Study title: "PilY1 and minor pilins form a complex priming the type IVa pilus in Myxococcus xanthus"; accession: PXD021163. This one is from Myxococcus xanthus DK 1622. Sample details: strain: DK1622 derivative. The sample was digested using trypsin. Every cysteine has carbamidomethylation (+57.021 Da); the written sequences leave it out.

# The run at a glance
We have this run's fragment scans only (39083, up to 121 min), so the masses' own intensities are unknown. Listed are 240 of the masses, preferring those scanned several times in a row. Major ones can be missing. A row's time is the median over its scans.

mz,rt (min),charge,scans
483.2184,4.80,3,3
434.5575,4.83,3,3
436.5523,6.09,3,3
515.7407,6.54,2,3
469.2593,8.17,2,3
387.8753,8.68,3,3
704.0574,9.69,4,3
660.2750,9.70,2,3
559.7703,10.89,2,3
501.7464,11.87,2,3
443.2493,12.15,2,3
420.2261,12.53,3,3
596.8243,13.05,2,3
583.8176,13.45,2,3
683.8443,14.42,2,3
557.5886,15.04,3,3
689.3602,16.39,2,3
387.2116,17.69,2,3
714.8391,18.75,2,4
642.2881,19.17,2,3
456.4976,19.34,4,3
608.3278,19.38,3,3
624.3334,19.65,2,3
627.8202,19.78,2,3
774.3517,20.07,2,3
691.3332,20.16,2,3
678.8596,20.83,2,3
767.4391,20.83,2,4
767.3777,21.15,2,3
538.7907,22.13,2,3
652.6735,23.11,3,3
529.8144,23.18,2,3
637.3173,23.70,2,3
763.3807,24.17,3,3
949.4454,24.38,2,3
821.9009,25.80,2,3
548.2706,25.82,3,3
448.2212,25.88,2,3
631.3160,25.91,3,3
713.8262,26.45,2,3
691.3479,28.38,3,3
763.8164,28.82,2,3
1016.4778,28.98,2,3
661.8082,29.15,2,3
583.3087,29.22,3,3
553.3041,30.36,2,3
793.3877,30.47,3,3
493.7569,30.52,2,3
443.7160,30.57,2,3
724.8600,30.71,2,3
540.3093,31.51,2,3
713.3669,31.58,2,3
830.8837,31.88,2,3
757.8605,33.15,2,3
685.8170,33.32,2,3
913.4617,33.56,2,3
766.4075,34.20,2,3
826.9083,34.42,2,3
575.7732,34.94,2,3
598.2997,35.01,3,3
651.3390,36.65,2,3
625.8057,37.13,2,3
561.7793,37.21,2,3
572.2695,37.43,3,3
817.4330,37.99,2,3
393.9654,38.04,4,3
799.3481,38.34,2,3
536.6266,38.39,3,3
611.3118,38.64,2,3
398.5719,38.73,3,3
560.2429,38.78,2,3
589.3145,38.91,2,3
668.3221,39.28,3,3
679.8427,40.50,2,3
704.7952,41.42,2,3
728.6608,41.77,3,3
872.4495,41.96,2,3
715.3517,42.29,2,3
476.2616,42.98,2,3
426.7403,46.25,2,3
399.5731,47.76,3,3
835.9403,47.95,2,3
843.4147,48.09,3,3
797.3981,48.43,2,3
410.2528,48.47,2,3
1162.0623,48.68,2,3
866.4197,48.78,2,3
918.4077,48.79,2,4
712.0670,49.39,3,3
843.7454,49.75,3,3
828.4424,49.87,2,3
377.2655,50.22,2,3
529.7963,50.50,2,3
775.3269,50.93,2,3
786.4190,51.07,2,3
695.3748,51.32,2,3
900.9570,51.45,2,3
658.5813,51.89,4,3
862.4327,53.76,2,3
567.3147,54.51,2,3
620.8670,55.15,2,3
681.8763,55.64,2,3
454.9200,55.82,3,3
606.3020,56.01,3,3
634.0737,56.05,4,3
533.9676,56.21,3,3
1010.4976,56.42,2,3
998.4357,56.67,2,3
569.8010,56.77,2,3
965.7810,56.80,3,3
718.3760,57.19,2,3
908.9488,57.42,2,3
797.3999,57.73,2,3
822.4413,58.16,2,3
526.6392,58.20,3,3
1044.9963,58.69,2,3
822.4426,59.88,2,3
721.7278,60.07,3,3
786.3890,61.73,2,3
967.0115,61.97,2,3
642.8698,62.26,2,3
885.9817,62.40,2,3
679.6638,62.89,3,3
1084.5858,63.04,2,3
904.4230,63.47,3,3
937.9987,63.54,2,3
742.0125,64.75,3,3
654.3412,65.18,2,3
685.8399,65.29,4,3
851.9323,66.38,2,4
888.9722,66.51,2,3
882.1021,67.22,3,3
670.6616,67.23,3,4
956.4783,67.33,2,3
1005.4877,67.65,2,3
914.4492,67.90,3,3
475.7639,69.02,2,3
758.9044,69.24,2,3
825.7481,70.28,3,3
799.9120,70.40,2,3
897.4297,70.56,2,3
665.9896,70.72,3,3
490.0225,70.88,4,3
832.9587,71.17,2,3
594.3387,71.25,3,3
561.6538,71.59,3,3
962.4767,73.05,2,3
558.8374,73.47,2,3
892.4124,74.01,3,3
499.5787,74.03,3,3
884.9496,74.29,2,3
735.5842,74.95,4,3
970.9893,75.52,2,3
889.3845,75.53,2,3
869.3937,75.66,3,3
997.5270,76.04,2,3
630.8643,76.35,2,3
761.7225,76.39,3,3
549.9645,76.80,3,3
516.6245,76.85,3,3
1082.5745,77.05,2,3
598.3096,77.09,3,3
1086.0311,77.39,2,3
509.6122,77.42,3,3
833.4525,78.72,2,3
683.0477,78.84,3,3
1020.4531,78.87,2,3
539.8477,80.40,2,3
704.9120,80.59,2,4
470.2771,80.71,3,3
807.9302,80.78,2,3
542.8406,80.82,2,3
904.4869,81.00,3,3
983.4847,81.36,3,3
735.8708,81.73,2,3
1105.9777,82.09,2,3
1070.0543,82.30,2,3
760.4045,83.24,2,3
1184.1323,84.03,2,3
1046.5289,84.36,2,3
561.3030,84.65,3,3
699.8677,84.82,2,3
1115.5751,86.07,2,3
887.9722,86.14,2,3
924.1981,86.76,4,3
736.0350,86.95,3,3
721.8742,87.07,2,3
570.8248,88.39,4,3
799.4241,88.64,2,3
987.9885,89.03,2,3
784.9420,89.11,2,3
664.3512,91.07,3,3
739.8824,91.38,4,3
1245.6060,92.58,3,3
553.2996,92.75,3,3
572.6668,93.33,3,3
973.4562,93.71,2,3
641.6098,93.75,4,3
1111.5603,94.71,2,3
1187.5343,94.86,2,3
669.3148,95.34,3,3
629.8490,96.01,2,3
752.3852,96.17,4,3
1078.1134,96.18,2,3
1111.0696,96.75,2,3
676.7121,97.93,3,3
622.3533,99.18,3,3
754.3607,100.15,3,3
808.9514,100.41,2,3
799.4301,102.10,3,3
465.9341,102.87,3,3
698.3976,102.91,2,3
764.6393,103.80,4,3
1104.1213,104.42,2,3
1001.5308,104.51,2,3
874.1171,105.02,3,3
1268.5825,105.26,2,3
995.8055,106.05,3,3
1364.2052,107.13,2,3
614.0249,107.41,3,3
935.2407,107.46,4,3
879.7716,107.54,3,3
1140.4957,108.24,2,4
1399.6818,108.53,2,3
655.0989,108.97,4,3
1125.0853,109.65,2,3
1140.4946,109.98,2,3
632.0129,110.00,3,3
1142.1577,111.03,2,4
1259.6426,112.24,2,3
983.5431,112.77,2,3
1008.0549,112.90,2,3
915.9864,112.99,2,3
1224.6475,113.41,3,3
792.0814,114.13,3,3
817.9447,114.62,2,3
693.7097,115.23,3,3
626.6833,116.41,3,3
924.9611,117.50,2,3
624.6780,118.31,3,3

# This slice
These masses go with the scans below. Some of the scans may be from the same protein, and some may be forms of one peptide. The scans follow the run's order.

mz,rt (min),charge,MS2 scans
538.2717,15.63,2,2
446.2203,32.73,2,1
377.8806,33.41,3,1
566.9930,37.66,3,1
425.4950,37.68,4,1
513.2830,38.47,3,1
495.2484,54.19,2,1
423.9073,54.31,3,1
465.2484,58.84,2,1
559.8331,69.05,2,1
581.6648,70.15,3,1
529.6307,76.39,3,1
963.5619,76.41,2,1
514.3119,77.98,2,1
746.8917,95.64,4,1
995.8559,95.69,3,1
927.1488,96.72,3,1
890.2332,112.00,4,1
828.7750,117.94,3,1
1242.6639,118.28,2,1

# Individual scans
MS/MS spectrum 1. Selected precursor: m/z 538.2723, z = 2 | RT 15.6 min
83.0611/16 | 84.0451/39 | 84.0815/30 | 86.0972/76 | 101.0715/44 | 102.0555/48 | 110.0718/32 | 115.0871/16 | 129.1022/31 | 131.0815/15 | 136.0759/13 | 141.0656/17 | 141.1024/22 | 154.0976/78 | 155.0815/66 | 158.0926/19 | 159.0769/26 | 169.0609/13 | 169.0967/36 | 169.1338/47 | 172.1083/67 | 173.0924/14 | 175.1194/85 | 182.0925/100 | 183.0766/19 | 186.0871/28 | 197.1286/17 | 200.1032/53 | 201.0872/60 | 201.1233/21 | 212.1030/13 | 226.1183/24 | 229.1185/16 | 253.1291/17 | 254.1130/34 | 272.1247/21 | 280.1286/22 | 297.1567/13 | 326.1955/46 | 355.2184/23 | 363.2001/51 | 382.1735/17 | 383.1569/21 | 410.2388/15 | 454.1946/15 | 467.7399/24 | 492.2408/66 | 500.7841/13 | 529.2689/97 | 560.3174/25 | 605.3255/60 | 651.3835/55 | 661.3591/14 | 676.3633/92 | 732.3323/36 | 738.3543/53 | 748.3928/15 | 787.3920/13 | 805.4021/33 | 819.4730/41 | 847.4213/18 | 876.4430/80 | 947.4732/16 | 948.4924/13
Marked peaks: {"y_1 +R": 175.1194, "y_3 +ST": 363.2001, "y_4 +E": 492.2408, "y_5 +L": 605.3255, "y_6 +A": 676.3633, "y_7 +E": 805.4021, "y_8 +A": 876.4430, "y_9 +A": 947.4732, "b_2 +QA": 200.1032, "y_1-NH3": 158.0926, "y_7-H2O": 787.3920, "b_2-H2O": 182.0925, "b_2-NH3": 183.0766, "b_3-H2O": 253.1291, "b_3-NH3": 254.1130, "b_4-H2O": 382.1735, "b_4-NH3": 383.1569, "b_5-NH3": 454.1946, "a_1": 101.0715, "a_2": 172.1083, "p-H2O++": 529.2689, "int(AE-CO)": 173.0924, "int(AE)": 201.0872, "int(AAE)": 272.1247, "immonium E-H2O": 84.0451, "immonium L/I": 86.0972, "immonium E": 102.0555}
Possible sequences:
1. QAAEALESTR, 0.99
From: Efflux transporter, HAE1 family, outer membrane efflux protein (MXAN_5030, Q1D2D8)

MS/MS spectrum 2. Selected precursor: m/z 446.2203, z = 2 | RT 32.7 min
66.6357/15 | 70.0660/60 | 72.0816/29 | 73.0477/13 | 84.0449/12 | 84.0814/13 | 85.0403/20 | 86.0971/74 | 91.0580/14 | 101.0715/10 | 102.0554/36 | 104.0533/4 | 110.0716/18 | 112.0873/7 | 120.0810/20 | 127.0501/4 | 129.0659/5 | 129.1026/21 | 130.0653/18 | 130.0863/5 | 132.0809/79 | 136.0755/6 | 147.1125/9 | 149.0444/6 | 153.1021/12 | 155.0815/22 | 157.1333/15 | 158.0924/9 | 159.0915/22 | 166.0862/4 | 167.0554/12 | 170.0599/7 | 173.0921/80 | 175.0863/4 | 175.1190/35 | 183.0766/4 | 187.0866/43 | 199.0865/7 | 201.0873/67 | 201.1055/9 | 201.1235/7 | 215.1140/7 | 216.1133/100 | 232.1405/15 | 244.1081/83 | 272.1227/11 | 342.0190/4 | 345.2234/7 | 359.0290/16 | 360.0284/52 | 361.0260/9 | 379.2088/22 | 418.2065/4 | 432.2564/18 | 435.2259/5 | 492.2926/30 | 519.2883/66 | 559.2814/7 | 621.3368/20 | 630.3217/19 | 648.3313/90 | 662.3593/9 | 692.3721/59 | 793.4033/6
Marked peaks: {"y_1 +R": 175.1190, "y_2 +G": 232.1405, "y_3 +L": 345.2234, "y_4 +S": 432.2564, "y_5 +S": 519.2883, "y_6 +E": 648.3313, "b_2 +GW": 244.1081, "y_1-NH3": 158.0924, "y_2-NH3": 215.1140, "y_6-H2O": 630.3217, "a_2": 216.1133, "immonium E-H2O": 84.0449, "immonium L/I": 86.0971, "immonium E": 102.0554, "immonium R-NH3": 112.0873, "immonium W": 159.0915}
Possible sequences:
1. GWESSLGR, 0.99
From: Uncharacterized protein (MXAN_7516, Q1CXJ3)

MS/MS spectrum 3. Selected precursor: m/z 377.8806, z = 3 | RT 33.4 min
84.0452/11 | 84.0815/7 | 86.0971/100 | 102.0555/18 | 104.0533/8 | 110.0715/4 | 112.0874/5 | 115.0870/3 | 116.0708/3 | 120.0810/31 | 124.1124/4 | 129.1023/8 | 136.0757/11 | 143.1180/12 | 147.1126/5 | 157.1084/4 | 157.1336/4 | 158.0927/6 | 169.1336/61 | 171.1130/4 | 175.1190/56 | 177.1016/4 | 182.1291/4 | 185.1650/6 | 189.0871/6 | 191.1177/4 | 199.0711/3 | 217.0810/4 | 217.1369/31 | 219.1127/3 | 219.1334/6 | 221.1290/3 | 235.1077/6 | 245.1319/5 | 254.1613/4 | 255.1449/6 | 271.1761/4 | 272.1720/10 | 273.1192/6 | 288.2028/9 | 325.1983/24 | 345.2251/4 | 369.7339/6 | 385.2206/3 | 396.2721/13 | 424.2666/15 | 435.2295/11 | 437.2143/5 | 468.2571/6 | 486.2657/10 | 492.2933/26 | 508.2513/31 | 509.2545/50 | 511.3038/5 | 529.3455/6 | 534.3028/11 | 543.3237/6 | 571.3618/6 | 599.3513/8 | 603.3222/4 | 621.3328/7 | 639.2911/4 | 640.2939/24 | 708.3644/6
Marked peaks: {"y_1 +R": 175.1190, "y_2 +L": 288.2028, "y_4 +GF": 492.2933, "y_5 +E": 621.3328, "y_6 +S": 708.3644, "b_2 +RP": 254.1613, "b_3 +A": 325.1983, "b_4 +V": 424.2666, "b_5 +S": 511.3038, "y_1-H2O": 157.1084, "y_1-NH3": 158.0927, "y_2-NH3": 271.1761, "y_5-H2O": 603.3222, "a_4": 396.2721, "immonium E-H2O": 84.0452, "immonium L/I": 86.0971, "immonium E": 102.0555, "immonium R-NH3": 112.0874, "immonium F": 120.0810}
Possible sequences:
1. RPAVSEGFLR, 0.99
From: Uncharacterized protein (MXAN_7516, Q1CXJ3)

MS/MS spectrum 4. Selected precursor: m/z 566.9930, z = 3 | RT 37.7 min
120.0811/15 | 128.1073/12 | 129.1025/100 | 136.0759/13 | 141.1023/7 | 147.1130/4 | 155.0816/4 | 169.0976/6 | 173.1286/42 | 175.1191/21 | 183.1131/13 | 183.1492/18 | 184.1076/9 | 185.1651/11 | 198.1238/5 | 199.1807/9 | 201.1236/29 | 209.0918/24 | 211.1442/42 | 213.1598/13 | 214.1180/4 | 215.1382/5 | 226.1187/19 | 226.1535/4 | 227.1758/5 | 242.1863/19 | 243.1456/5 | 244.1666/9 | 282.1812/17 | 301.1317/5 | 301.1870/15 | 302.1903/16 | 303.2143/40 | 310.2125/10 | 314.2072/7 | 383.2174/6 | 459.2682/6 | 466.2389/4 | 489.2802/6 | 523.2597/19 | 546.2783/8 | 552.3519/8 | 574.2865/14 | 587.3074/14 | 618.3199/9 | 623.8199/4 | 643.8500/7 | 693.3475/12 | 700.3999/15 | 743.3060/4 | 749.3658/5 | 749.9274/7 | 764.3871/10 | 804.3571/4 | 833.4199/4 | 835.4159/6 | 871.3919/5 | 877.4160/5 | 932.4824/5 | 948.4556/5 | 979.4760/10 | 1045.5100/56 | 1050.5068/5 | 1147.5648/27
Marked peaks: {"y_1 +R": 175.1191, "y_2 +K": 303.2143, "y_4 +AD": 489.2802, "y_5 +E": 618.3199, "y_6 +M": 749.3658, "y_8 +GA": 877.4160, "y_9 +A": 948.4556, "y_10 +P": 1045.5100, "y_10++": 523.2597, "y_11++ +K": 587.3074, "y_12++ +L": 643.8500, "y_13++ +I": 700.3999, "y_14++ +V": 749.9274, "b_2 +VT": 201.1236, "b_2-H2O": 183.1131, "b_3-H2O": 282.1812, "a_2": 173.1286, "int(PAG)": 226.1187, "int(TVI)": 314.2072}
Possible sequences:
1. VTVILKPAGAMEADKR, 0.99
From: Uncharacterized protein (MXAN_7516, Q1CXJ3)
Likely interfering peptide: NKPLVPAGSAAFYHAR, charge 3, m/z 566.97; its peaks: b_2 243.1456, y_3 383.2174, y_4 546.2783, b_5 552.3519, y_5 693.3475, y_6 764.3871, y_9 979.4760, y_10 1050.5068, y_11 1147.5648

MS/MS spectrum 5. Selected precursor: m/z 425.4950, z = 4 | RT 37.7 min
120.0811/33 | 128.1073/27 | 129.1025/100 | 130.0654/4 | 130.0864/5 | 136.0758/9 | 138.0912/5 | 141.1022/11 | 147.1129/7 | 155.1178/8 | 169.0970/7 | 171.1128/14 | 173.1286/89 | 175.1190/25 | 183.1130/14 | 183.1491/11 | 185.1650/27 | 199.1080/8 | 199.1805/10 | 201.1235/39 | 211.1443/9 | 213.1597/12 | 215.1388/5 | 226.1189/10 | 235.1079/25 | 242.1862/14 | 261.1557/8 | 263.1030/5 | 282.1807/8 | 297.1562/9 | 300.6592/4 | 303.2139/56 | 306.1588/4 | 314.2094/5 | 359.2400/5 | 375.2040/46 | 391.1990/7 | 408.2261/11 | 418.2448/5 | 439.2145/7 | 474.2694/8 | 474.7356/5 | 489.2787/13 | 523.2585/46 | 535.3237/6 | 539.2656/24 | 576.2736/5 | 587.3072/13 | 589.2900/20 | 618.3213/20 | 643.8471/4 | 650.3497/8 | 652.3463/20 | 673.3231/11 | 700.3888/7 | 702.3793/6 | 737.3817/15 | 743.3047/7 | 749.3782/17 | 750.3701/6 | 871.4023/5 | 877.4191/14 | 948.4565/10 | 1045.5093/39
The same neutral mass as scan 4, at another charge and at about the same time. The peaks in common include scan 4's y_5, y_8, y_9, y_10, y_10++, y_11++, y_12++ and y_13++.
Marked peaks: {"y_1 +R": 175.1190, "y_2 +K": 303.2139, "y_3 +D": 418.2448, "y_4 +A": 489.2787, "y_5 +E": 618.3213, "y_8 +GAM": 877.4191, "y_8++": 439.2145, "y_9 +A": 948.4565, "y_9++": 474.7356, "y_10 +P": 1045.5093, "y_10++": 523.2585, "y_11++ +K": 587.3072, "y_12++ +L": 643.8471, "y_13++ +I": 700.3888, "b_2 +VT": 201.1235, "y_5-H2O++": 300.6592, "b_2-H2O": 183.1130, "b_3-H2O": 282.1807, "a_2": 173.1286, "int(PA-CO)": 141.1022, "int(PA)": 169.0970, "int(VI-CO)": 185.1650, "int(VI)": 213.1597, "int(PAG)": 226.1189, "int(LK)": 242.1862, "int(PAGA)": 297.1562, "int(TVI)": 314.2094}
Possible sequences:
1. VTVILKPAGAMEADKR, 0.99
From: Uncharacterized protein (MXAN_7516, Q1CXJ3)

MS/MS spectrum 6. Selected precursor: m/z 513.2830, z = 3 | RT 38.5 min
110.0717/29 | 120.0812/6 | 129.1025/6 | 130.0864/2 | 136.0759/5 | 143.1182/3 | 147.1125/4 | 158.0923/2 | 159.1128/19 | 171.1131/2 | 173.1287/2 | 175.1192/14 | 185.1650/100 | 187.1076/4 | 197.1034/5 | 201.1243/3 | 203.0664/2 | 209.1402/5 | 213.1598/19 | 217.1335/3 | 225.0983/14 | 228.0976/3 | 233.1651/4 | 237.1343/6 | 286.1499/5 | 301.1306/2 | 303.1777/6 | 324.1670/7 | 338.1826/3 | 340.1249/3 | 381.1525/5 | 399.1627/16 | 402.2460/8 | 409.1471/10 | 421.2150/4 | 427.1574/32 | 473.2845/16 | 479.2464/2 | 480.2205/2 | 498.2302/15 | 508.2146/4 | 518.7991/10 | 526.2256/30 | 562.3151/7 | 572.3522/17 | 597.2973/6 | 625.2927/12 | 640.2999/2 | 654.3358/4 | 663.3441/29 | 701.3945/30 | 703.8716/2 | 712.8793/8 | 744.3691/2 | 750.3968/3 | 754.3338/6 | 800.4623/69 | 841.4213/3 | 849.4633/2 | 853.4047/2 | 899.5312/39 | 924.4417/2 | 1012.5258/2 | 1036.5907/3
Marked peaks: {"y_1 +R": 175.1192, "y_2 +Q": 303.1777, "y_3 +V": 402.2460, "y_4 +A": 473.2845, "y_5 +V": 572.3522, "y_6 +E": 701.3945, "y_7 +V": 800.4623, "y_8 +V": 899.5312, "y_9 +H": 1036.5907, "y_9++": 518.7991, "y_10++ +S": 562.3151, "y_12++ +SD": 663.3441, "y_13++ +V": 712.8793, "b_2 +LV": 213.1598, "y_1-NH3": 158.0923, "y_2-NH3": 286.1499, "y_12-H2O++": 654.3358, "y_13-H2O++": 703.8716, "a_2": 185.1650, "int(VA-CO)": 143.1182, "int(VS-CO)": 159.1128, "int(VA)": 171.1131, "int(VS)": 187.1076, "int(SH-CO)": 197.1034, "int(SD)": 203.0664, "int(HV-CO)": 209.1402, "int(SH)": 225.0983, "int(HV)": 237.1343, "int(SHV)": 324.1670, "int(DSH)": 340.1249, "int(SDSH)": 427.1574, "immonium H": 110.0717}
Possible sequences:
1. LVSDSHVVEVAVQR, 0.99
From: Uncharacterized protein (MXAN_7516, Q1CXJ3)

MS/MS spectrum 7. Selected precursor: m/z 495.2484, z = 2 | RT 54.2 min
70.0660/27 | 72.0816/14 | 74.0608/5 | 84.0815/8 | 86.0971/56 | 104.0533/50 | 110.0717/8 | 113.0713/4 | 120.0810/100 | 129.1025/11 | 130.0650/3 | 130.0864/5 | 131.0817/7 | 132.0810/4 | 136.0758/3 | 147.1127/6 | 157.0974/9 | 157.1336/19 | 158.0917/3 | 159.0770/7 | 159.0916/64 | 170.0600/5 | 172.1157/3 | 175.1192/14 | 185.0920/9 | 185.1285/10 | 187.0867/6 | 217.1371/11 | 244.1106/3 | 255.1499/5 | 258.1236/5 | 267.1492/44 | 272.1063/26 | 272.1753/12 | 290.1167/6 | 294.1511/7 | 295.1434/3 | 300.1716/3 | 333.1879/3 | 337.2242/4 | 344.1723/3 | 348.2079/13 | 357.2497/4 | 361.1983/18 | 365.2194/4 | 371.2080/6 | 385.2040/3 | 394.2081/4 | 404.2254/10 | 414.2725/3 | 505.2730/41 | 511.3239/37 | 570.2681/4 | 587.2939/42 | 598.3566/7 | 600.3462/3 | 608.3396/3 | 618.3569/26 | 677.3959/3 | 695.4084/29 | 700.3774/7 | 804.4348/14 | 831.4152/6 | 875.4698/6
Marked peaks: {"y_1 +R": 175.1192, "y_2 +W": 361.1983, "y_4 +PE": 587.2939, "y_4++": 294.1511, "y_5 +L": 700.3774, "y_6 +M": 831.4152, "b_2 +GT": 159.0770, "b_3 +M": 290.1167, "y_1-NH3": 158.0917, "y_2-NH3": 344.1723, "y_4-NH3": 570.2681, "b_3-H2O": 272.1063, "a_2": 131.0817, "immonium P": 70.0660, "immonium T": 74.0608, "immonium L/I": 86.0971, "immonium M": 104.0533, "immonium W": 159.0916}
Possible sequences:
1. GTMLPEWR, 0.99
From: Uncharacterized protein (MXAN_7516, Q1CXJ3)
Likely interfering peptide: LAWLTASAR, charge 2, m/z 494.78; its peaks: b_2 185.1285, y_3 333.1879, b_3 371.2080, y_4 404.2254, y_5 505.2730, y_6 618.3569, y_7 804.4348, y_8 875.4698

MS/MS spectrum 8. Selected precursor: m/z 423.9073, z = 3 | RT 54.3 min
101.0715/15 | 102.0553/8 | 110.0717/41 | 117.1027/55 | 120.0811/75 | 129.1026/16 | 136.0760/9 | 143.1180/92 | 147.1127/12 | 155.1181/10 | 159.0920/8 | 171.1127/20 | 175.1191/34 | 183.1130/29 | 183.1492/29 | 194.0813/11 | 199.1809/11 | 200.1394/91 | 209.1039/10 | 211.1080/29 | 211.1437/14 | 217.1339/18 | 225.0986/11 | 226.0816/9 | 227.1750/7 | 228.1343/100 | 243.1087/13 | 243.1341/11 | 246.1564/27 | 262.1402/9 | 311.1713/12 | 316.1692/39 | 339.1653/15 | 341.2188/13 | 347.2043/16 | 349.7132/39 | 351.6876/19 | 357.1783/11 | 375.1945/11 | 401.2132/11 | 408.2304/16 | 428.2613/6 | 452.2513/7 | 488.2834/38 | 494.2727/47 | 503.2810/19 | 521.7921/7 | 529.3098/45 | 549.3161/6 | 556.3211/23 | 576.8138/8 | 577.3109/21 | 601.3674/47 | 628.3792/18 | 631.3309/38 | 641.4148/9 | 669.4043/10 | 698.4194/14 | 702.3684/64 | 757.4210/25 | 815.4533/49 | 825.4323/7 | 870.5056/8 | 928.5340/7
Marked peaks: {"y_1 +R": 175.1191, "y_2 +A": 246.1564, "y_3 +T": 347.2043, "y_4 +F": 494.2727, "y_5 +H": 631.3309, "y_5++": 316.1692, "y_6 +A": 702.3684, "y_6++": 351.6876, "y_7 +L": 815.4533, "y_7++": 408.2304, "y_8 +I": 928.5340, "y_9++ +N": 521.7921, "b_2 +VQ": 228.1343, "y_10-H2O++": 576.8138, "y_10-NH3++": 577.3109, "b_2-NH3": 211.1080, "a_2": 200.1394, "int(IL-CO)": 199.1809, "int(AH)": 209.1039, "int(IL)": 227.1750, "int(QN)": 243.1087, "int(NIL)": 341.2188, "immonium Q": 101.0715, "immonium H": 110.0717, "immonium F": 120.0811}
Possible sequences:
1. VQNILAHFTAR, 0.99
From: Tetratricopeptide repeat protein (MXAN_4959, Q1D2K8)

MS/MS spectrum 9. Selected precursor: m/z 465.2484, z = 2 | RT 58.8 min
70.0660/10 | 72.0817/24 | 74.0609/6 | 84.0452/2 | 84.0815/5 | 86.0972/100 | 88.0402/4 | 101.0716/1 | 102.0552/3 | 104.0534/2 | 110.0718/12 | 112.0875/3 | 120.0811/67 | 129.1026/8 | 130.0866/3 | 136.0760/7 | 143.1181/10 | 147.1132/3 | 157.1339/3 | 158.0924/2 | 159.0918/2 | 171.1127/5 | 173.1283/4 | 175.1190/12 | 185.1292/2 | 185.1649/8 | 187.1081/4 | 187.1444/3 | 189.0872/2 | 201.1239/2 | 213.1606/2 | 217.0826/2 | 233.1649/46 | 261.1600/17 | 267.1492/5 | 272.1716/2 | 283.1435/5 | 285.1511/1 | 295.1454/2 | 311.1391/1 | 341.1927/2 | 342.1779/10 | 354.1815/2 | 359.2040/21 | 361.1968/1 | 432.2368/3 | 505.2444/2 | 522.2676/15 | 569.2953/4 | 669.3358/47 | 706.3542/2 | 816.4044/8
Marked peaks: {"y_1 +R": 175.1190, "y_3 +PS": 359.2040, "y_4 +Y": 522.2676, "y_5 +F": 669.3358, "y_6 +F": 816.4044, "b_2 +LF": 261.1600, "y_1-NH3": 158.0924, "y_3-H2O": 341.1927, "y_3-NH3": 342.1779, "y_4-NH3": 505.2444, "a_2": 233.1649, "int(FF-CO)": 267.1492, "int(FY-CO)": 283.1435, "int(FF)": 295.1454, "int(FY)": 311.1391, "immonium P": 70.0660, "immonium L/I": 86.0972, "immonium R-NH3": 112.0875, "immonium F": 120.0811, "immonium Y": 136.0760}
Possible sequences:
1. LFFYPSR, 0.99
From: Invertase recombinase-like protein (MXAN_6270, Q1CYX4)

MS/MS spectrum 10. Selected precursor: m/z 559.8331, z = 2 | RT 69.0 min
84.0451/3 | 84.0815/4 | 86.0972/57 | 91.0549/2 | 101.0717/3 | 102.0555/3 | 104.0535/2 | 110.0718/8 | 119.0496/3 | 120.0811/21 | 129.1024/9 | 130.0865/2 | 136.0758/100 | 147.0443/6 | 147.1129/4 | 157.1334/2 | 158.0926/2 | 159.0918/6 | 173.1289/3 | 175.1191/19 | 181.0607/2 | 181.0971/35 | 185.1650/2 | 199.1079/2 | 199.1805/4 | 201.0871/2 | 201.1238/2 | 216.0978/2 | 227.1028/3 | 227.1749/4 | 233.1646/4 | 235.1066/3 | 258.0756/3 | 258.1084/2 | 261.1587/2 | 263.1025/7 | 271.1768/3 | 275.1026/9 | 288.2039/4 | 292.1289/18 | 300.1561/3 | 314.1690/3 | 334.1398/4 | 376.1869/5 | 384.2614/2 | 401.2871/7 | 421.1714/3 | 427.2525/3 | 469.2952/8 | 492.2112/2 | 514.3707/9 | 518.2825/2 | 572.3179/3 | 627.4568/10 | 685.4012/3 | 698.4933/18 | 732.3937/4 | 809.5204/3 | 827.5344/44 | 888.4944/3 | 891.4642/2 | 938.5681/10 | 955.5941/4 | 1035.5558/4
Marked peaks: {"y_1 +R": 175.1191, "y_2 +L": 288.2039, "y_3 +L": 401.2871, "y_4 +I": 514.3707, "y_5 +L": 627.4568, "y_6 +A": 698.4933, "y_7 +E": 827.5344, "y_8 +Q": 955.5941, "b_2 +YQ": 292.1289, "b_3 +E": 421.1714, "b_4 +A": 492.2112, "y_1-NH3": 158.0926, "y_2-NH3": 271.1768, "y_3-NH3": 384.2614, "y_7-H2O": 809.5204, "y_8-NH3": 938.5681, "y_8-H2O++": 469.2952, "b_2-NH3": 275.1026, "int(LI-CO)": 199.1805, "int(EA)": 201.0871, "int(LI)": 227.1749, "int(QE)": 258.1084, "int(EAL)": 314.1690, "int(EALI)": 427.2525, "immonium E-H2O": 84.0451, "immonium L/I": 86.0972, "immonium Q": 101.0717, "immonium E": 102.0555, "immonium Y": 136.0758}
Possible sequences:
1. YQEALILLR, 0.99
From: Tetratricopeptide repeat protein (MXAN_4959, Q1D2K8)

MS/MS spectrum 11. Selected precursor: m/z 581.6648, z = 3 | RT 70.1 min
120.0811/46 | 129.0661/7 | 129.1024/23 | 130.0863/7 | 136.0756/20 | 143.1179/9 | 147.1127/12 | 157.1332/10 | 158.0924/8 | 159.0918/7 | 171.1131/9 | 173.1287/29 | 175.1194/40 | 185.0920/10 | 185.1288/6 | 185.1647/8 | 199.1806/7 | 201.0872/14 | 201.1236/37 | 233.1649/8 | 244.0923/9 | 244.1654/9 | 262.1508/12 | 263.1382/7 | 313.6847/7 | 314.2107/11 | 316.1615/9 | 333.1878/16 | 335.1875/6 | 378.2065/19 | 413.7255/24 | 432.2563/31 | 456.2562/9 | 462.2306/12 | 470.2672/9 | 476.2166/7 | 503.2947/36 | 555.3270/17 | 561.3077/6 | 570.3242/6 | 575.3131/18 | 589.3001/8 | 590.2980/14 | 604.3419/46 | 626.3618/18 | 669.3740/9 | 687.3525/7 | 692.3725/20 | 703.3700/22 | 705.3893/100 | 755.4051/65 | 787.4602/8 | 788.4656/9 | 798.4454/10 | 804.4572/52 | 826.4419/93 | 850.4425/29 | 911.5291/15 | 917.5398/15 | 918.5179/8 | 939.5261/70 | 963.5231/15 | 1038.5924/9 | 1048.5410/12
Marked peaks: {"y_1 +R": 175.1194, "y_2 +S": 262.1508, "y_3 +A": 333.1878, "y_4 +V": 432.2563, "y_5 +A": 503.2947, "y_6 +T": 604.3419, "y_7 +T": 705.3893, "y_8 +V": 804.4572, "y_9 +L": 917.5398, "b_4": 456.2562, "b_5 +V": 555.3270, "b_6 +A": 626.3618, "b_6++": 313.6847, "b_7 +E": 755.4051, "b_7++": 378.2065, "b_8 +A": 826.4419, "b_8++": 413.7255, "b_9 +L": 939.5261, "b_9++": 470.2672, "b_10 +V": 1038.5924, "b_11++ +T": 570.3242, "y_1-NH3": 158.0924, "y_3-NH3": 316.1615, "a_8": 798.4454, "a_9": 911.5291, "int(AV-CO)": 143.1179, "int(AL-CO)": 157.1332, "int(AV)": 171.1131, "int(VT-CO)": 173.1287, "int(AL)": 185.1288, "int(AE)": 201.0872, "int(VT)": 201.1236}
Possible sequences:
1. RAVEVAEALVTTAVASR, 0.99
From: Efflux transporter, HAE1 family, outer membrane efflux protein (MXAN_5030, Q1D2D8)

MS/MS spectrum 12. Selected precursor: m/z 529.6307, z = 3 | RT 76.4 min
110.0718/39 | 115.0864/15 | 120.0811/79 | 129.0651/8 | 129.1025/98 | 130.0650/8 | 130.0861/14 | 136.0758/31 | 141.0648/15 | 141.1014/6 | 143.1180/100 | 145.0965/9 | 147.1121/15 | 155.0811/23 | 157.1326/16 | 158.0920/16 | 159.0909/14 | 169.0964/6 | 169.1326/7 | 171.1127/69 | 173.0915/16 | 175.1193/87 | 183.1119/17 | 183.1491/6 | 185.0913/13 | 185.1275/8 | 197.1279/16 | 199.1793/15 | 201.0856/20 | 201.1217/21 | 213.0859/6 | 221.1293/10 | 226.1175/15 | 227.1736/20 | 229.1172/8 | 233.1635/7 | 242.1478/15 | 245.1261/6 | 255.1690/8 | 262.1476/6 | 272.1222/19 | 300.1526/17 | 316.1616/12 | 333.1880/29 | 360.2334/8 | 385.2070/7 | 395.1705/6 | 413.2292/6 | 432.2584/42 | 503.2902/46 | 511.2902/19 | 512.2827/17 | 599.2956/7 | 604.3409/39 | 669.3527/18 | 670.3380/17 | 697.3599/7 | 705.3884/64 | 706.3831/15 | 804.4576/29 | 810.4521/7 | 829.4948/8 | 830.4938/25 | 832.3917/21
Compared with scan 11, this peptide measures about 156.10 Da lighter. The peaks in common include that scan's y_1, y_2, y_3, y_4, y_5, y_6, y_7 and y_8. Shifted by that mass: that scan's b_4 to 300.1526 (b_3 here), b_7 to 599.2956 (b_6 here), b_8 to 670.3380 (b_7 here).
Marked peaks: {"y_1 +R": 175.1193, "y_2 +S": 262.1476, "y_3 +A": 333.1880, "y_4 +V": 432.2584, "y_5 +A": 503.2902, "y_6 +T": 604.3409, "y_7 +T": 705.3884, "y_8 +V": 804.4576, "b_2 +AV": 171.1127, "b_3 +E": 300.1526, "b_6 +VAE": 599.2956, "b_7 +A": 670.3380, "y_1-NH3": 158.0920, "y_2-NH3": 245.1261, "y_3-NH3": 316.1616, "a_2": 143.1180, "int(TA-CO)": 145.0965, "int(TA-H2O)": 155.0811, "int(AL-CO)": 157.1326, "int(TA)": 173.0915, "int(VT-H2O)": 183.1119, "int(AL)": 185.1275, "int(AE)": 201.0856, "int(VT)": 201.1217, "int(VE)": 229.1172, "int(AVA)": 242.1478, "int(AEA)": 272.1222, "int(AEAL)": 385.2070}
Possible sequences:
1. AVEVAEALVTTAVASR, 0.99
From: Efflux transporter, HAE1 family, outer membrane efflux protein (MXAN_5030, Q1D2D8)

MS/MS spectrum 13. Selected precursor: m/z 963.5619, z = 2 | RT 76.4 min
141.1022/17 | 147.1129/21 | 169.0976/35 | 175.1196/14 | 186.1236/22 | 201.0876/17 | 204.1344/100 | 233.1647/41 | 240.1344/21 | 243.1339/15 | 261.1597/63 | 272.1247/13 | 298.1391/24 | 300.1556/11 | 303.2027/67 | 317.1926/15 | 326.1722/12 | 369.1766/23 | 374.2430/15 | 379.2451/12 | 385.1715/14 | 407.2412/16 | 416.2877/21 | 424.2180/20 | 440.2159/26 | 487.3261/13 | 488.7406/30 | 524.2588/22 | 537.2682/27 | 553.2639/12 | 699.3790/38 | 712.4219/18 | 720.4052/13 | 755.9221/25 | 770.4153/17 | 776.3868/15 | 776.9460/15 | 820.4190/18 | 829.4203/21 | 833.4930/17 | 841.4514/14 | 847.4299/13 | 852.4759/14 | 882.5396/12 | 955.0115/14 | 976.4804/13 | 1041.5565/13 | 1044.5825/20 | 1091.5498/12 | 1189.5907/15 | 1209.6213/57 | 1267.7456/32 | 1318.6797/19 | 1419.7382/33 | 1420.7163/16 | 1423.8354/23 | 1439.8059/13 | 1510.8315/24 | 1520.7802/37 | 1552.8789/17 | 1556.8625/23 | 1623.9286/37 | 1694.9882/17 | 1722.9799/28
Marked peaks: {"y_1 +K": 147.1129, "y_2 +G": 204.1344, "y_3 +V": 303.2027, "y_4 +L": 416.2877, "y_5 +A": 487.3261, "y_9": 882.5396, "y_13": 1267.7456, "y_15 +GV": 1423.8354, "y_15++": 712.4219, "y_16 +E": 1552.8789, "y_16++": 776.9460, "y_17++ +L": 833.4930, "b_2 +FL": 261.1597, "b_3 +L": 374.2430, "b_10": 1044.5825, "b_14": 1439.8059, "b_14++": 720.4052, "b_15 +A": 1510.8315, "b_15++": 755.9221, "b_16 +L": 1623.9286, "b_17 +V": 1722.9799, "y_2-H2O": 186.1236, "a_2": 233.1647, "a_17": 1694.9882, "int(LE)": 243.1339, "int(LEG)": 300.1556}
Possible sequences:
1. FLLEGVGTARPQVAALVGK, 0.99
From: Uncharacterized protein (MXAN_7516, Q1CXJ3)
Likely interfering peptide: GVLHTTGGYLVYAATTFR, charge 2, m/z 964.01; its peaks: y_1 175.1196, b_4 407.2412, y_7 829.4203, y_12 1318.6797, y_14 1520.7802

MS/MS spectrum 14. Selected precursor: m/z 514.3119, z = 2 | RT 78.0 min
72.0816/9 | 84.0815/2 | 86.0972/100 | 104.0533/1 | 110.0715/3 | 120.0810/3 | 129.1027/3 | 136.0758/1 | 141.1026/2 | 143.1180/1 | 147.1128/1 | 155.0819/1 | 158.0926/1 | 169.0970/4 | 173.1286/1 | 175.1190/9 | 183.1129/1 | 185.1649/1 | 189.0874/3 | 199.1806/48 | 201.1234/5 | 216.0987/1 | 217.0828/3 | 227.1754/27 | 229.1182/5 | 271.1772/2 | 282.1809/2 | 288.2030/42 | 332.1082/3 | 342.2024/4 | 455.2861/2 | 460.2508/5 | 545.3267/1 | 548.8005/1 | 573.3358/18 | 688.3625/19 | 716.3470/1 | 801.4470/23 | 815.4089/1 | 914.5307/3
Marked peaks: {"y_1 +R": 175.1190, "y_2 +I": 288.2030, "y_4 +GD": 460.2508, "y_5 +I": 573.3358, "y_6 +D": 688.3625, "y_7 +I": 801.4470, "y_8 +L": 914.5307, "b_2 +LL": 227.1754, "b_4 +ID": 455.2861, "y_1-NH3": 158.0926, "y_2-NH3": 271.1772, "a_2": 199.1806, "int(ID-CO)": 201.1234, "int(ID)": 229.1182, "int(LID)": 342.2024, "immonium L/I": 86.0972}
Possible sequences:
1. LLIDIGDIR, 0.99
From: Tetratricopeptide repeat protein (MXAN_4959, Q1D2K8)

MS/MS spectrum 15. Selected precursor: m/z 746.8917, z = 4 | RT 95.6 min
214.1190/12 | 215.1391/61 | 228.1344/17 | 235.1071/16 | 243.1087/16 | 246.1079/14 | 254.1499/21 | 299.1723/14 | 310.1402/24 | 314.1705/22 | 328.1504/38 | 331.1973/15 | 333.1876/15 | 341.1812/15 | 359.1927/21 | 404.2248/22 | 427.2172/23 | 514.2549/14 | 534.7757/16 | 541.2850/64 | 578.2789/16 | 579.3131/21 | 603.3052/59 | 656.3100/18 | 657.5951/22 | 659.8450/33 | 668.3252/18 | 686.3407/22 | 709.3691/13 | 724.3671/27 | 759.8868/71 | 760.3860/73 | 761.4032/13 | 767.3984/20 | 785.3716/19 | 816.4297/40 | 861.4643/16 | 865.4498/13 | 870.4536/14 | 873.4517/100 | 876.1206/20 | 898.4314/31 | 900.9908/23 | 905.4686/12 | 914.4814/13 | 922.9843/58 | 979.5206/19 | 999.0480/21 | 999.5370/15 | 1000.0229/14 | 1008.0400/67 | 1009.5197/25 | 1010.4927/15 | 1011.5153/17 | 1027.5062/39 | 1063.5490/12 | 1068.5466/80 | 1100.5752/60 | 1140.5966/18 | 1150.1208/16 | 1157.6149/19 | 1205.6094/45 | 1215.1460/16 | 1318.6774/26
Marked peaks: {"y_3 +ASR": 333.1876, "y_4 +A": 404.2248, "y_5 +H": 541.2850, "y_6 +D": 656.3100, "y_8 +LE": 898.4314, "y_9 +L": 1011.5153, "y_10 +G": 1068.5466, "y_10++": 534.7757, "y_11 +H": 1205.6094, "y_11++": 603.3052, "y_12 +L": 1318.6774, "y_12++": 659.8450, "y_13++ +E": 724.3671, "y_14++ +A": 759.8868, "y_15++ +L": 816.4297, "y_16++ +N": 873.4517, "y_17++ +V": 922.9843, "y_18++ +L": 979.5206, "y_19++ +G": 1008.0400, "y_21++ +GQ": 1100.5752, "y_22++ +V": 1150.1208, "y_25+++ +PTE": 876.1206, "b_2 +IT": 215.1391, "b_4 +GS": 359.1927, "b_7 +PTE": 686.3407, "b_11": 1027.5062, "b_12 +L": 1140.5966, "y_17-NH3++": 914.4814, "y_19-NH3++": 999.5370, "y_20-NH3++": 1063.5490, "b_3-H2O": 254.1499, "b_4-H2O": 341.1812, "b_7-H2O": 668.3252, "b_8-H2O": 767.3984, "b_11-NH3": 1010.4927, "a_4": 331.1973, "int(VN)": 214.1190, "int(NL)": 228.1344, "int(GQG)": 243.1087, "int(TGS)": 246.1079, "int(QGL)": 299.1723, "int(PTE-H2O)": 310.1402, "int(LAE)": 314.1705, "int(PTE)": 328.1504, "int(PTEV)": 427.2172, "y_14++ isotope": 760.3860}
Possible sequences:
1. ITGSPTEVGQGLVNLAELHGLLEDHAASR, 0.99
From: Tetratricopeptide repeat protein (MXAN_4959, Q1D2K8)

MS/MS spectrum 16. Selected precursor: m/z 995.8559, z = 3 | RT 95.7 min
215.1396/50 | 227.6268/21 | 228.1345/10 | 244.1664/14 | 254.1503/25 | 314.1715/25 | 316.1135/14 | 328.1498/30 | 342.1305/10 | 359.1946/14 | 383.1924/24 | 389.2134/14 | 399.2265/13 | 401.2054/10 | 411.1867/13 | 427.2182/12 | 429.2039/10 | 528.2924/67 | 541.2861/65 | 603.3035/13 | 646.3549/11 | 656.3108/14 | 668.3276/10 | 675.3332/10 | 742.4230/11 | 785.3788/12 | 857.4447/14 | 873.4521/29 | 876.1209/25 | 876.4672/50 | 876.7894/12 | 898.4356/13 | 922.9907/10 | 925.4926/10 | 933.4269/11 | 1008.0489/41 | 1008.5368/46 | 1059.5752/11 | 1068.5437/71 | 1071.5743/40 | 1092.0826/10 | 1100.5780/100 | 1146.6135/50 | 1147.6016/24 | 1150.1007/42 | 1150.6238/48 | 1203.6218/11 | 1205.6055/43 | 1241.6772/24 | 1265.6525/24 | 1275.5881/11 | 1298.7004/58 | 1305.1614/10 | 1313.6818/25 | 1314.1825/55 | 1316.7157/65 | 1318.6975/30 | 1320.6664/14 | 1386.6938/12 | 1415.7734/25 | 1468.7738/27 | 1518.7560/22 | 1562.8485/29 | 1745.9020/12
Marked peaks: {"y_5": 541.2861, "y_6 +D": 656.3108, "y_8 +LE": 898.4356, "y_10 +GL": 1068.5437, "y_11 +H": 1205.6055, "y_11++": 603.3035, "y_12 +L": 1318.6975, "y_14 +AE": 1518.7560, "y_16 +NL": 1745.9020, "y_16++": 873.4521, "y_17++ +V": 922.9907, "y_19++ +GL": 1008.0489, "y_21++ +GQ": 1100.5780, "y_22++ +V": 1150.1007, "y_25++ +PTE": 1313.6818, "b_2 +IT": 215.1396, "b_4 +GS": 359.1946, "y_25-NH3++": 1305.1614, "b_3-H2O": 254.1503, "b_7-H2O": 668.3276, "b_22-NH3++": 1092.0826, "a_3": 244.1664, "int(LAE)": 314.1715, "int(PTE)": 328.1498, "int(PTEV)": 427.2182, "y_25++ isotope": 1314.1825}
Possible sequences:
1. ITGSPTEVGQGLVNLAELHGLLEDHAASR as its M+1 isotope, 0.99
From: Tetratricopeptide repeat protein (MXAN_4959, Q1D2K8)

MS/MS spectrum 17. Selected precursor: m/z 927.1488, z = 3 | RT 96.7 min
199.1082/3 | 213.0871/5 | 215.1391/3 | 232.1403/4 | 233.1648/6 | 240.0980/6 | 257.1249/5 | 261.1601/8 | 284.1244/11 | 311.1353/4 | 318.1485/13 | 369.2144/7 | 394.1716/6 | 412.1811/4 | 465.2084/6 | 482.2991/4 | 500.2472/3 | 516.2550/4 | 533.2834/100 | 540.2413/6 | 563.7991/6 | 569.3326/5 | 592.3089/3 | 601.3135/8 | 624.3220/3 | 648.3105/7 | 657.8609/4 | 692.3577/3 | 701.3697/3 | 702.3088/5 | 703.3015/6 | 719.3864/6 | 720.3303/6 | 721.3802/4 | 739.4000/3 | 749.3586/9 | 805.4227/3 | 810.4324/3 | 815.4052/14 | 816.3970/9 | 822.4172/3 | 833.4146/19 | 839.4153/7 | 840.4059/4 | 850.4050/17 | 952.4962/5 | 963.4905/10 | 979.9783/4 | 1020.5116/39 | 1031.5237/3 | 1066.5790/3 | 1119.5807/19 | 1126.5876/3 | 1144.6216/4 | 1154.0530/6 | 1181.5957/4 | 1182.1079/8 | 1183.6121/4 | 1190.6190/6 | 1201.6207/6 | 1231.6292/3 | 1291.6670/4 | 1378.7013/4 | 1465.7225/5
Marked peaks: {"y_2 +GR": 232.1403, "y_5 +PGF": 533.2834, "y_6 +D": 648.3105, "y_7 +T": 749.3586, "y_8 +T": 850.4050, "y_9 +L": 963.4905, "y_10 +G": 1020.5116, "y_11 +V": 1119.5807, "y_12 +A": 1190.6190, "y_13 +T": 1291.6670, "y_14 +S": 1378.7013, "y_15 +S": 1465.7225, "b_2 +QQ": 257.1249, "b_5 +ATA": 500.2472, "b_7 +GY": 720.3303, "b_8 +L": 833.4146, "b_10 +PT": 1031.5237, "b_12 +LG": 1201.6207, "y_5-NH3": 516.2550, "b_2-NH3": 240.0980, "b_3-NH3": 311.1353, "b_4-NH3": 412.1811, "b_6-NH3": 540.2413, "b_7-NH3": 703.3015, "b_8-H2O": 815.4052, "b_8-NH3": 816.3970, "b_11-H2O": 1126.5876, "b_12-H2O": 1183.6121, "a_8": 805.4227, "int(PT)": 199.1082, "int(DP)": 213.0871, "int(TL)": 215.1391, "int(PTLG)": 369.2144, "int(PTLGL)": 482.2991, "int(PTLGLS)": 569.3326}
Possible sequences:
1. QQATAGYLPTLGLSSTAVGLTTDPGFGR, 0.99
From: Efflux transporter, HAE1 family, outer membrane efflux protein (MXAN_5030, Q1D2D8)

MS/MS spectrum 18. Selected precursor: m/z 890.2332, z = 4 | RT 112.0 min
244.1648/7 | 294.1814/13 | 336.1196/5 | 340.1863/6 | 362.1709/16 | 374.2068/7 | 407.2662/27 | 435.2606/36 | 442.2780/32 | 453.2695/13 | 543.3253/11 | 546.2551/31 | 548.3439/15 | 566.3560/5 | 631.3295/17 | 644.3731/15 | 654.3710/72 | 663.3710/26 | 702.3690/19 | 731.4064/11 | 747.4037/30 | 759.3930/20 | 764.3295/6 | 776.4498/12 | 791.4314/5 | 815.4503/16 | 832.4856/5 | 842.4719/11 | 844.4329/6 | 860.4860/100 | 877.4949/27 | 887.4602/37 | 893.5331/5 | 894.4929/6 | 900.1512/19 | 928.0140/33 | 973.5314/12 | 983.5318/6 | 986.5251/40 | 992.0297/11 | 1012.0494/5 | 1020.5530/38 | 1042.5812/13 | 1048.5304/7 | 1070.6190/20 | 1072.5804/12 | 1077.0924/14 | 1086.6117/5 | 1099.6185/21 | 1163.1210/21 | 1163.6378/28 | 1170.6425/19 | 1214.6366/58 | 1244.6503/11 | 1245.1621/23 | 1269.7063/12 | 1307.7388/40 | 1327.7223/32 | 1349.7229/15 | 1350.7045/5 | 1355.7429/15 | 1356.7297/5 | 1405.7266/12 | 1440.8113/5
Compared with scan 8, this peptide measures about 2288.20 Da heavier. Shared peaks include scan 8's y_5, y_6 and y_7.
Marked peaks: {"y_5": 631.3295, "y_6 +A": 702.3690, "y_7 +L": 815.4503, "y_9 +NI": 1042.5812, "y_10 +Q": 1170.6425, "y_11 +V": 1269.7063, "y_16++": 877.4949, "y_17++ +T": 928.0140, "y_18++ +Q": 992.0297, "y_19++ +G": 1020.5530, "y_20++ +L": 1077.0924, "y_22++ +GD": 1163.1210, "y_23++ +Y": 1244.6503, "y_25++ +PL": 1349.7229, "y_25+++": 900.1512, "b_6": 747.4037, "b_6++": 374.2068, "b_7 +I": 860.4860, "b_9 +PL": 1070.6190, "b_12 +YGD": 1405.7266, "y_18-NH3++": 983.5318, "y_19-NH3++": 1012.0494, "b_7-H2O": 842.4719, "int(YGD)": 336.1196, "int(PLYGD)": 546.2551, "y_23++ isotope": 1245.1621}
Possible sequences:
1. KQFETLIPLYGDLGQTGEVAKVQNILAHFTAR, 0.90
From: Tetratricopeptide repeat protein (MXAN_4959, Q1D2K8)

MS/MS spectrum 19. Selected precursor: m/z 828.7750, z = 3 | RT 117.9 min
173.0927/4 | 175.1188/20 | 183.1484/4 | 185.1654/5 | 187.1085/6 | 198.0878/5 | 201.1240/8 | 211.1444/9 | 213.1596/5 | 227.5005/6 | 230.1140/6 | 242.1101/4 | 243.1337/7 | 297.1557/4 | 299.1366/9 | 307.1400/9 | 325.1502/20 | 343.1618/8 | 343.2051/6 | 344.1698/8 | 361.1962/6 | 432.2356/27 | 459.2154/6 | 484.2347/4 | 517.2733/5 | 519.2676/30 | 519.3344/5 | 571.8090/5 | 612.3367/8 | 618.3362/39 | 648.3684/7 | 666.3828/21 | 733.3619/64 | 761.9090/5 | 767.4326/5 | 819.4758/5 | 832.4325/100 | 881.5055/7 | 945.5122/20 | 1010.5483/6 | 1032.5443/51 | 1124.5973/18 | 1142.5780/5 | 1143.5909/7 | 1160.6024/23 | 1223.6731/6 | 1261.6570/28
Marked peaks: {"y_1 +R": 175.1188, "y_2 +W": 361.1962, "y_3 +A": 432.2356, "y_4 +S": 519.2676, "y_5 +V": 618.3362, "y_6 +D": 733.3619, "y_7 +V": 832.4325, "y_8 +L": 945.5122, "y_9 +S": 1032.5443, "y_10 +Q": 1160.6024, "y_11 +T": 1261.6570, "b_3 +GPS": 242.1101, "b_4 +T": 343.1618, "b_7 +PLL": 666.3828, "b_8 +T": 767.4326, "b_11 +ATA": 1010.5483, "b_12 +N": 1124.5973, "b_13 +V": 1223.6731, "y_2-NH3": 344.1698, "y_10-NH3": 1143.5909, "y_10-H2O++": 571.8090, "b_4-H2O": 325.1502, "b_7-H2O": 648.3684, "int(TA)": 173.0927, "int(PL-CO)": 183.1484, "int(LV-CO)": 185.1654, "int(VS)": 187.1085, "int(VT)": 201.1240, "int(PL)": 211.1444, "int(LV)": 213.1596, "int(TQ)": 230.1140}
Possible sequences:
1. GPSTPLLTATANVTQSLVDVSAWR, 0.50
2. GPSTPLITATANVTQSLVDVSAWR, 0.50
These differ only by I and L, which have the same mass.
From: Efflux transporter, HAE1 family, outer membrane efflux protein (MXAN_5030, Q1D2D8)

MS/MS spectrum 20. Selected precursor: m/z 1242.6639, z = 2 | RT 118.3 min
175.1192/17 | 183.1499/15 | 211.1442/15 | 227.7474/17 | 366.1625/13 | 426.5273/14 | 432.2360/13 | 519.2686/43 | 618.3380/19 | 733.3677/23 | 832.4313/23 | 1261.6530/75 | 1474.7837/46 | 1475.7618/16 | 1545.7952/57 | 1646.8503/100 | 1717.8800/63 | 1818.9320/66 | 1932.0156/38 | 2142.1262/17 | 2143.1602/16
Marked peaks: {"y_1 +R": 175.1192, "y_3 +AW": 432.2360, "y_4 +S": 519.2686, "y_5 +V": 618.3380, "y_6 +D": 733.3677, "y_7 +V": 832.4313, "y_11": 1261.6530, "y_14 +ANV": 1545.7952, "y_15 +T": 1646.8503, "y_16 +A": 1717.8800, "y_17 +T": 1818.9320, "y_18 +L": 1932.0156, "int(PL-CO)": 183.1499, "int(PL)": 211.1442}
Possible sequences:
1. GPSTPLLTATANVTQSLVDVSAWR, 0.50
2. GPSTPLITATANVTQSLVDVSAWR, 0.50
These differ only by I and L, which have the same mass.
From: Efflux transporter, HAE1 family, outer membrane efflux protein (MXAN_5030, Q1D2D8)

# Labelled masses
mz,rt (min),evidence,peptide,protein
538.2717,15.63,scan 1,QAAEALESTR,"Efflux transporter, HAE1 family, outer membrane efflux protein (Q1D2D8)"
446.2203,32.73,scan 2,GWESSLGR,Uncharacterized protein (Q1CXJ3)
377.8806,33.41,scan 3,RPAVSEGFLR,Uncharacterized protein (Q1CXJ3)
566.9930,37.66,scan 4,VTVILKPAGAMEADKR,Uncharacterized protein (Q1CXJ3)
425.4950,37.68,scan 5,VTVILKPAGAMEADKR,Uncharacterized protein (Q1CXJ3)
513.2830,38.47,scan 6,LVSDSHVVEVAVQR,Uncharacterized protein (Q1CXJ3)
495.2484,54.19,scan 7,GTMLPEWR,Uncharacterized protein (Q1CXJ3)
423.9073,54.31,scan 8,VQNILAHFTAR,Tetratricopeptide repeat protein (Q1D2K8)
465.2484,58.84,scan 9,LFFYPSR,Invertase recombinase-like protein (Q1CYX4)
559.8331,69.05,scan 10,YQEALILLR,Tetratricopeptide repeat protein (Q1D2K8)
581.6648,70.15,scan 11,RAVEVAEALVTTAVASR,"Efflux transporter, HAE1 family, outer membrane efflux protein (Q1D2D8)"
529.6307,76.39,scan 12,AVEVAEALVTTAVASR,"Efflux transporter, HAE1 family, outer membrane efflux protein (Q1D2D8)"
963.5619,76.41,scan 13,FLLEGVGTARPQVAALVGK,Uncharacterized protein (Q1CXJ3)
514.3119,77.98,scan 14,LLIDIGDIR,Tetratricopeptide repeat protein (Q1D2K8)
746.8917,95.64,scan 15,ITGSPTEVGQGLVNLAELHGLLEDHAASR,Tetratricopeptide repeat protein (Q1D2K8)
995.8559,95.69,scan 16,ITGSPTEVGQGLVNLAELHGLLEDHAASR as its M+1 isotope,Tetratricopeptide repeat protein (Q1D2K8)
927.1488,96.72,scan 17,QQATAGYLPTLGLSSTAVGLTTDPGFGR,"Efflux transporter, HAE1 family, outer membrane efflux protein (Q1D2D8)"
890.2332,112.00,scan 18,KQFETLIPLYGDLGQTGEVAKVQNILAHFTAR,Tetratricopeptide repeat protein (Q1D2K8)
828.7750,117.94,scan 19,GPSTPLLTATANVTQSLVDVSAWR (I or L uncertain),"Efflux transporter, HAE1 family, outer membrane efflux protein (Q1D2D8)"
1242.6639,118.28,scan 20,GPSTPLLTATANVTQSLVDVSAWR (I or L uncertain),"Efflux transporter, HAE1 family, outer membrane efflux protein (Q1D2D8)"

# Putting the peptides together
- Scans 1, 11, 12, 17, 19 and 20: 5 peptides of Efflux transporter, HAE1 family, outer membrane efflux protein (MXAN_5030, Q1D2D8). These scans cover residues 125-148, 304-331, 364-373 and 385-401 of its 462 residues.
- Scans 2, 3, 4, 5, 6, 7 and 13: 6 peptides of Uncharacterized protein (MXAN_7516, Q1CXJ3). These scans cover residues 43-61, 65-102, 121-128 and 143-152 of its 252 residues.
- Scans 8, 10, 14, 15, 16 and 18: 5 peptides of Tetratricopeptide repeat protein (MXAN_4959, Q1D2K8). These scans cover residues 29-57, 140-148, 159-167 and 258-289 of its 291 residues.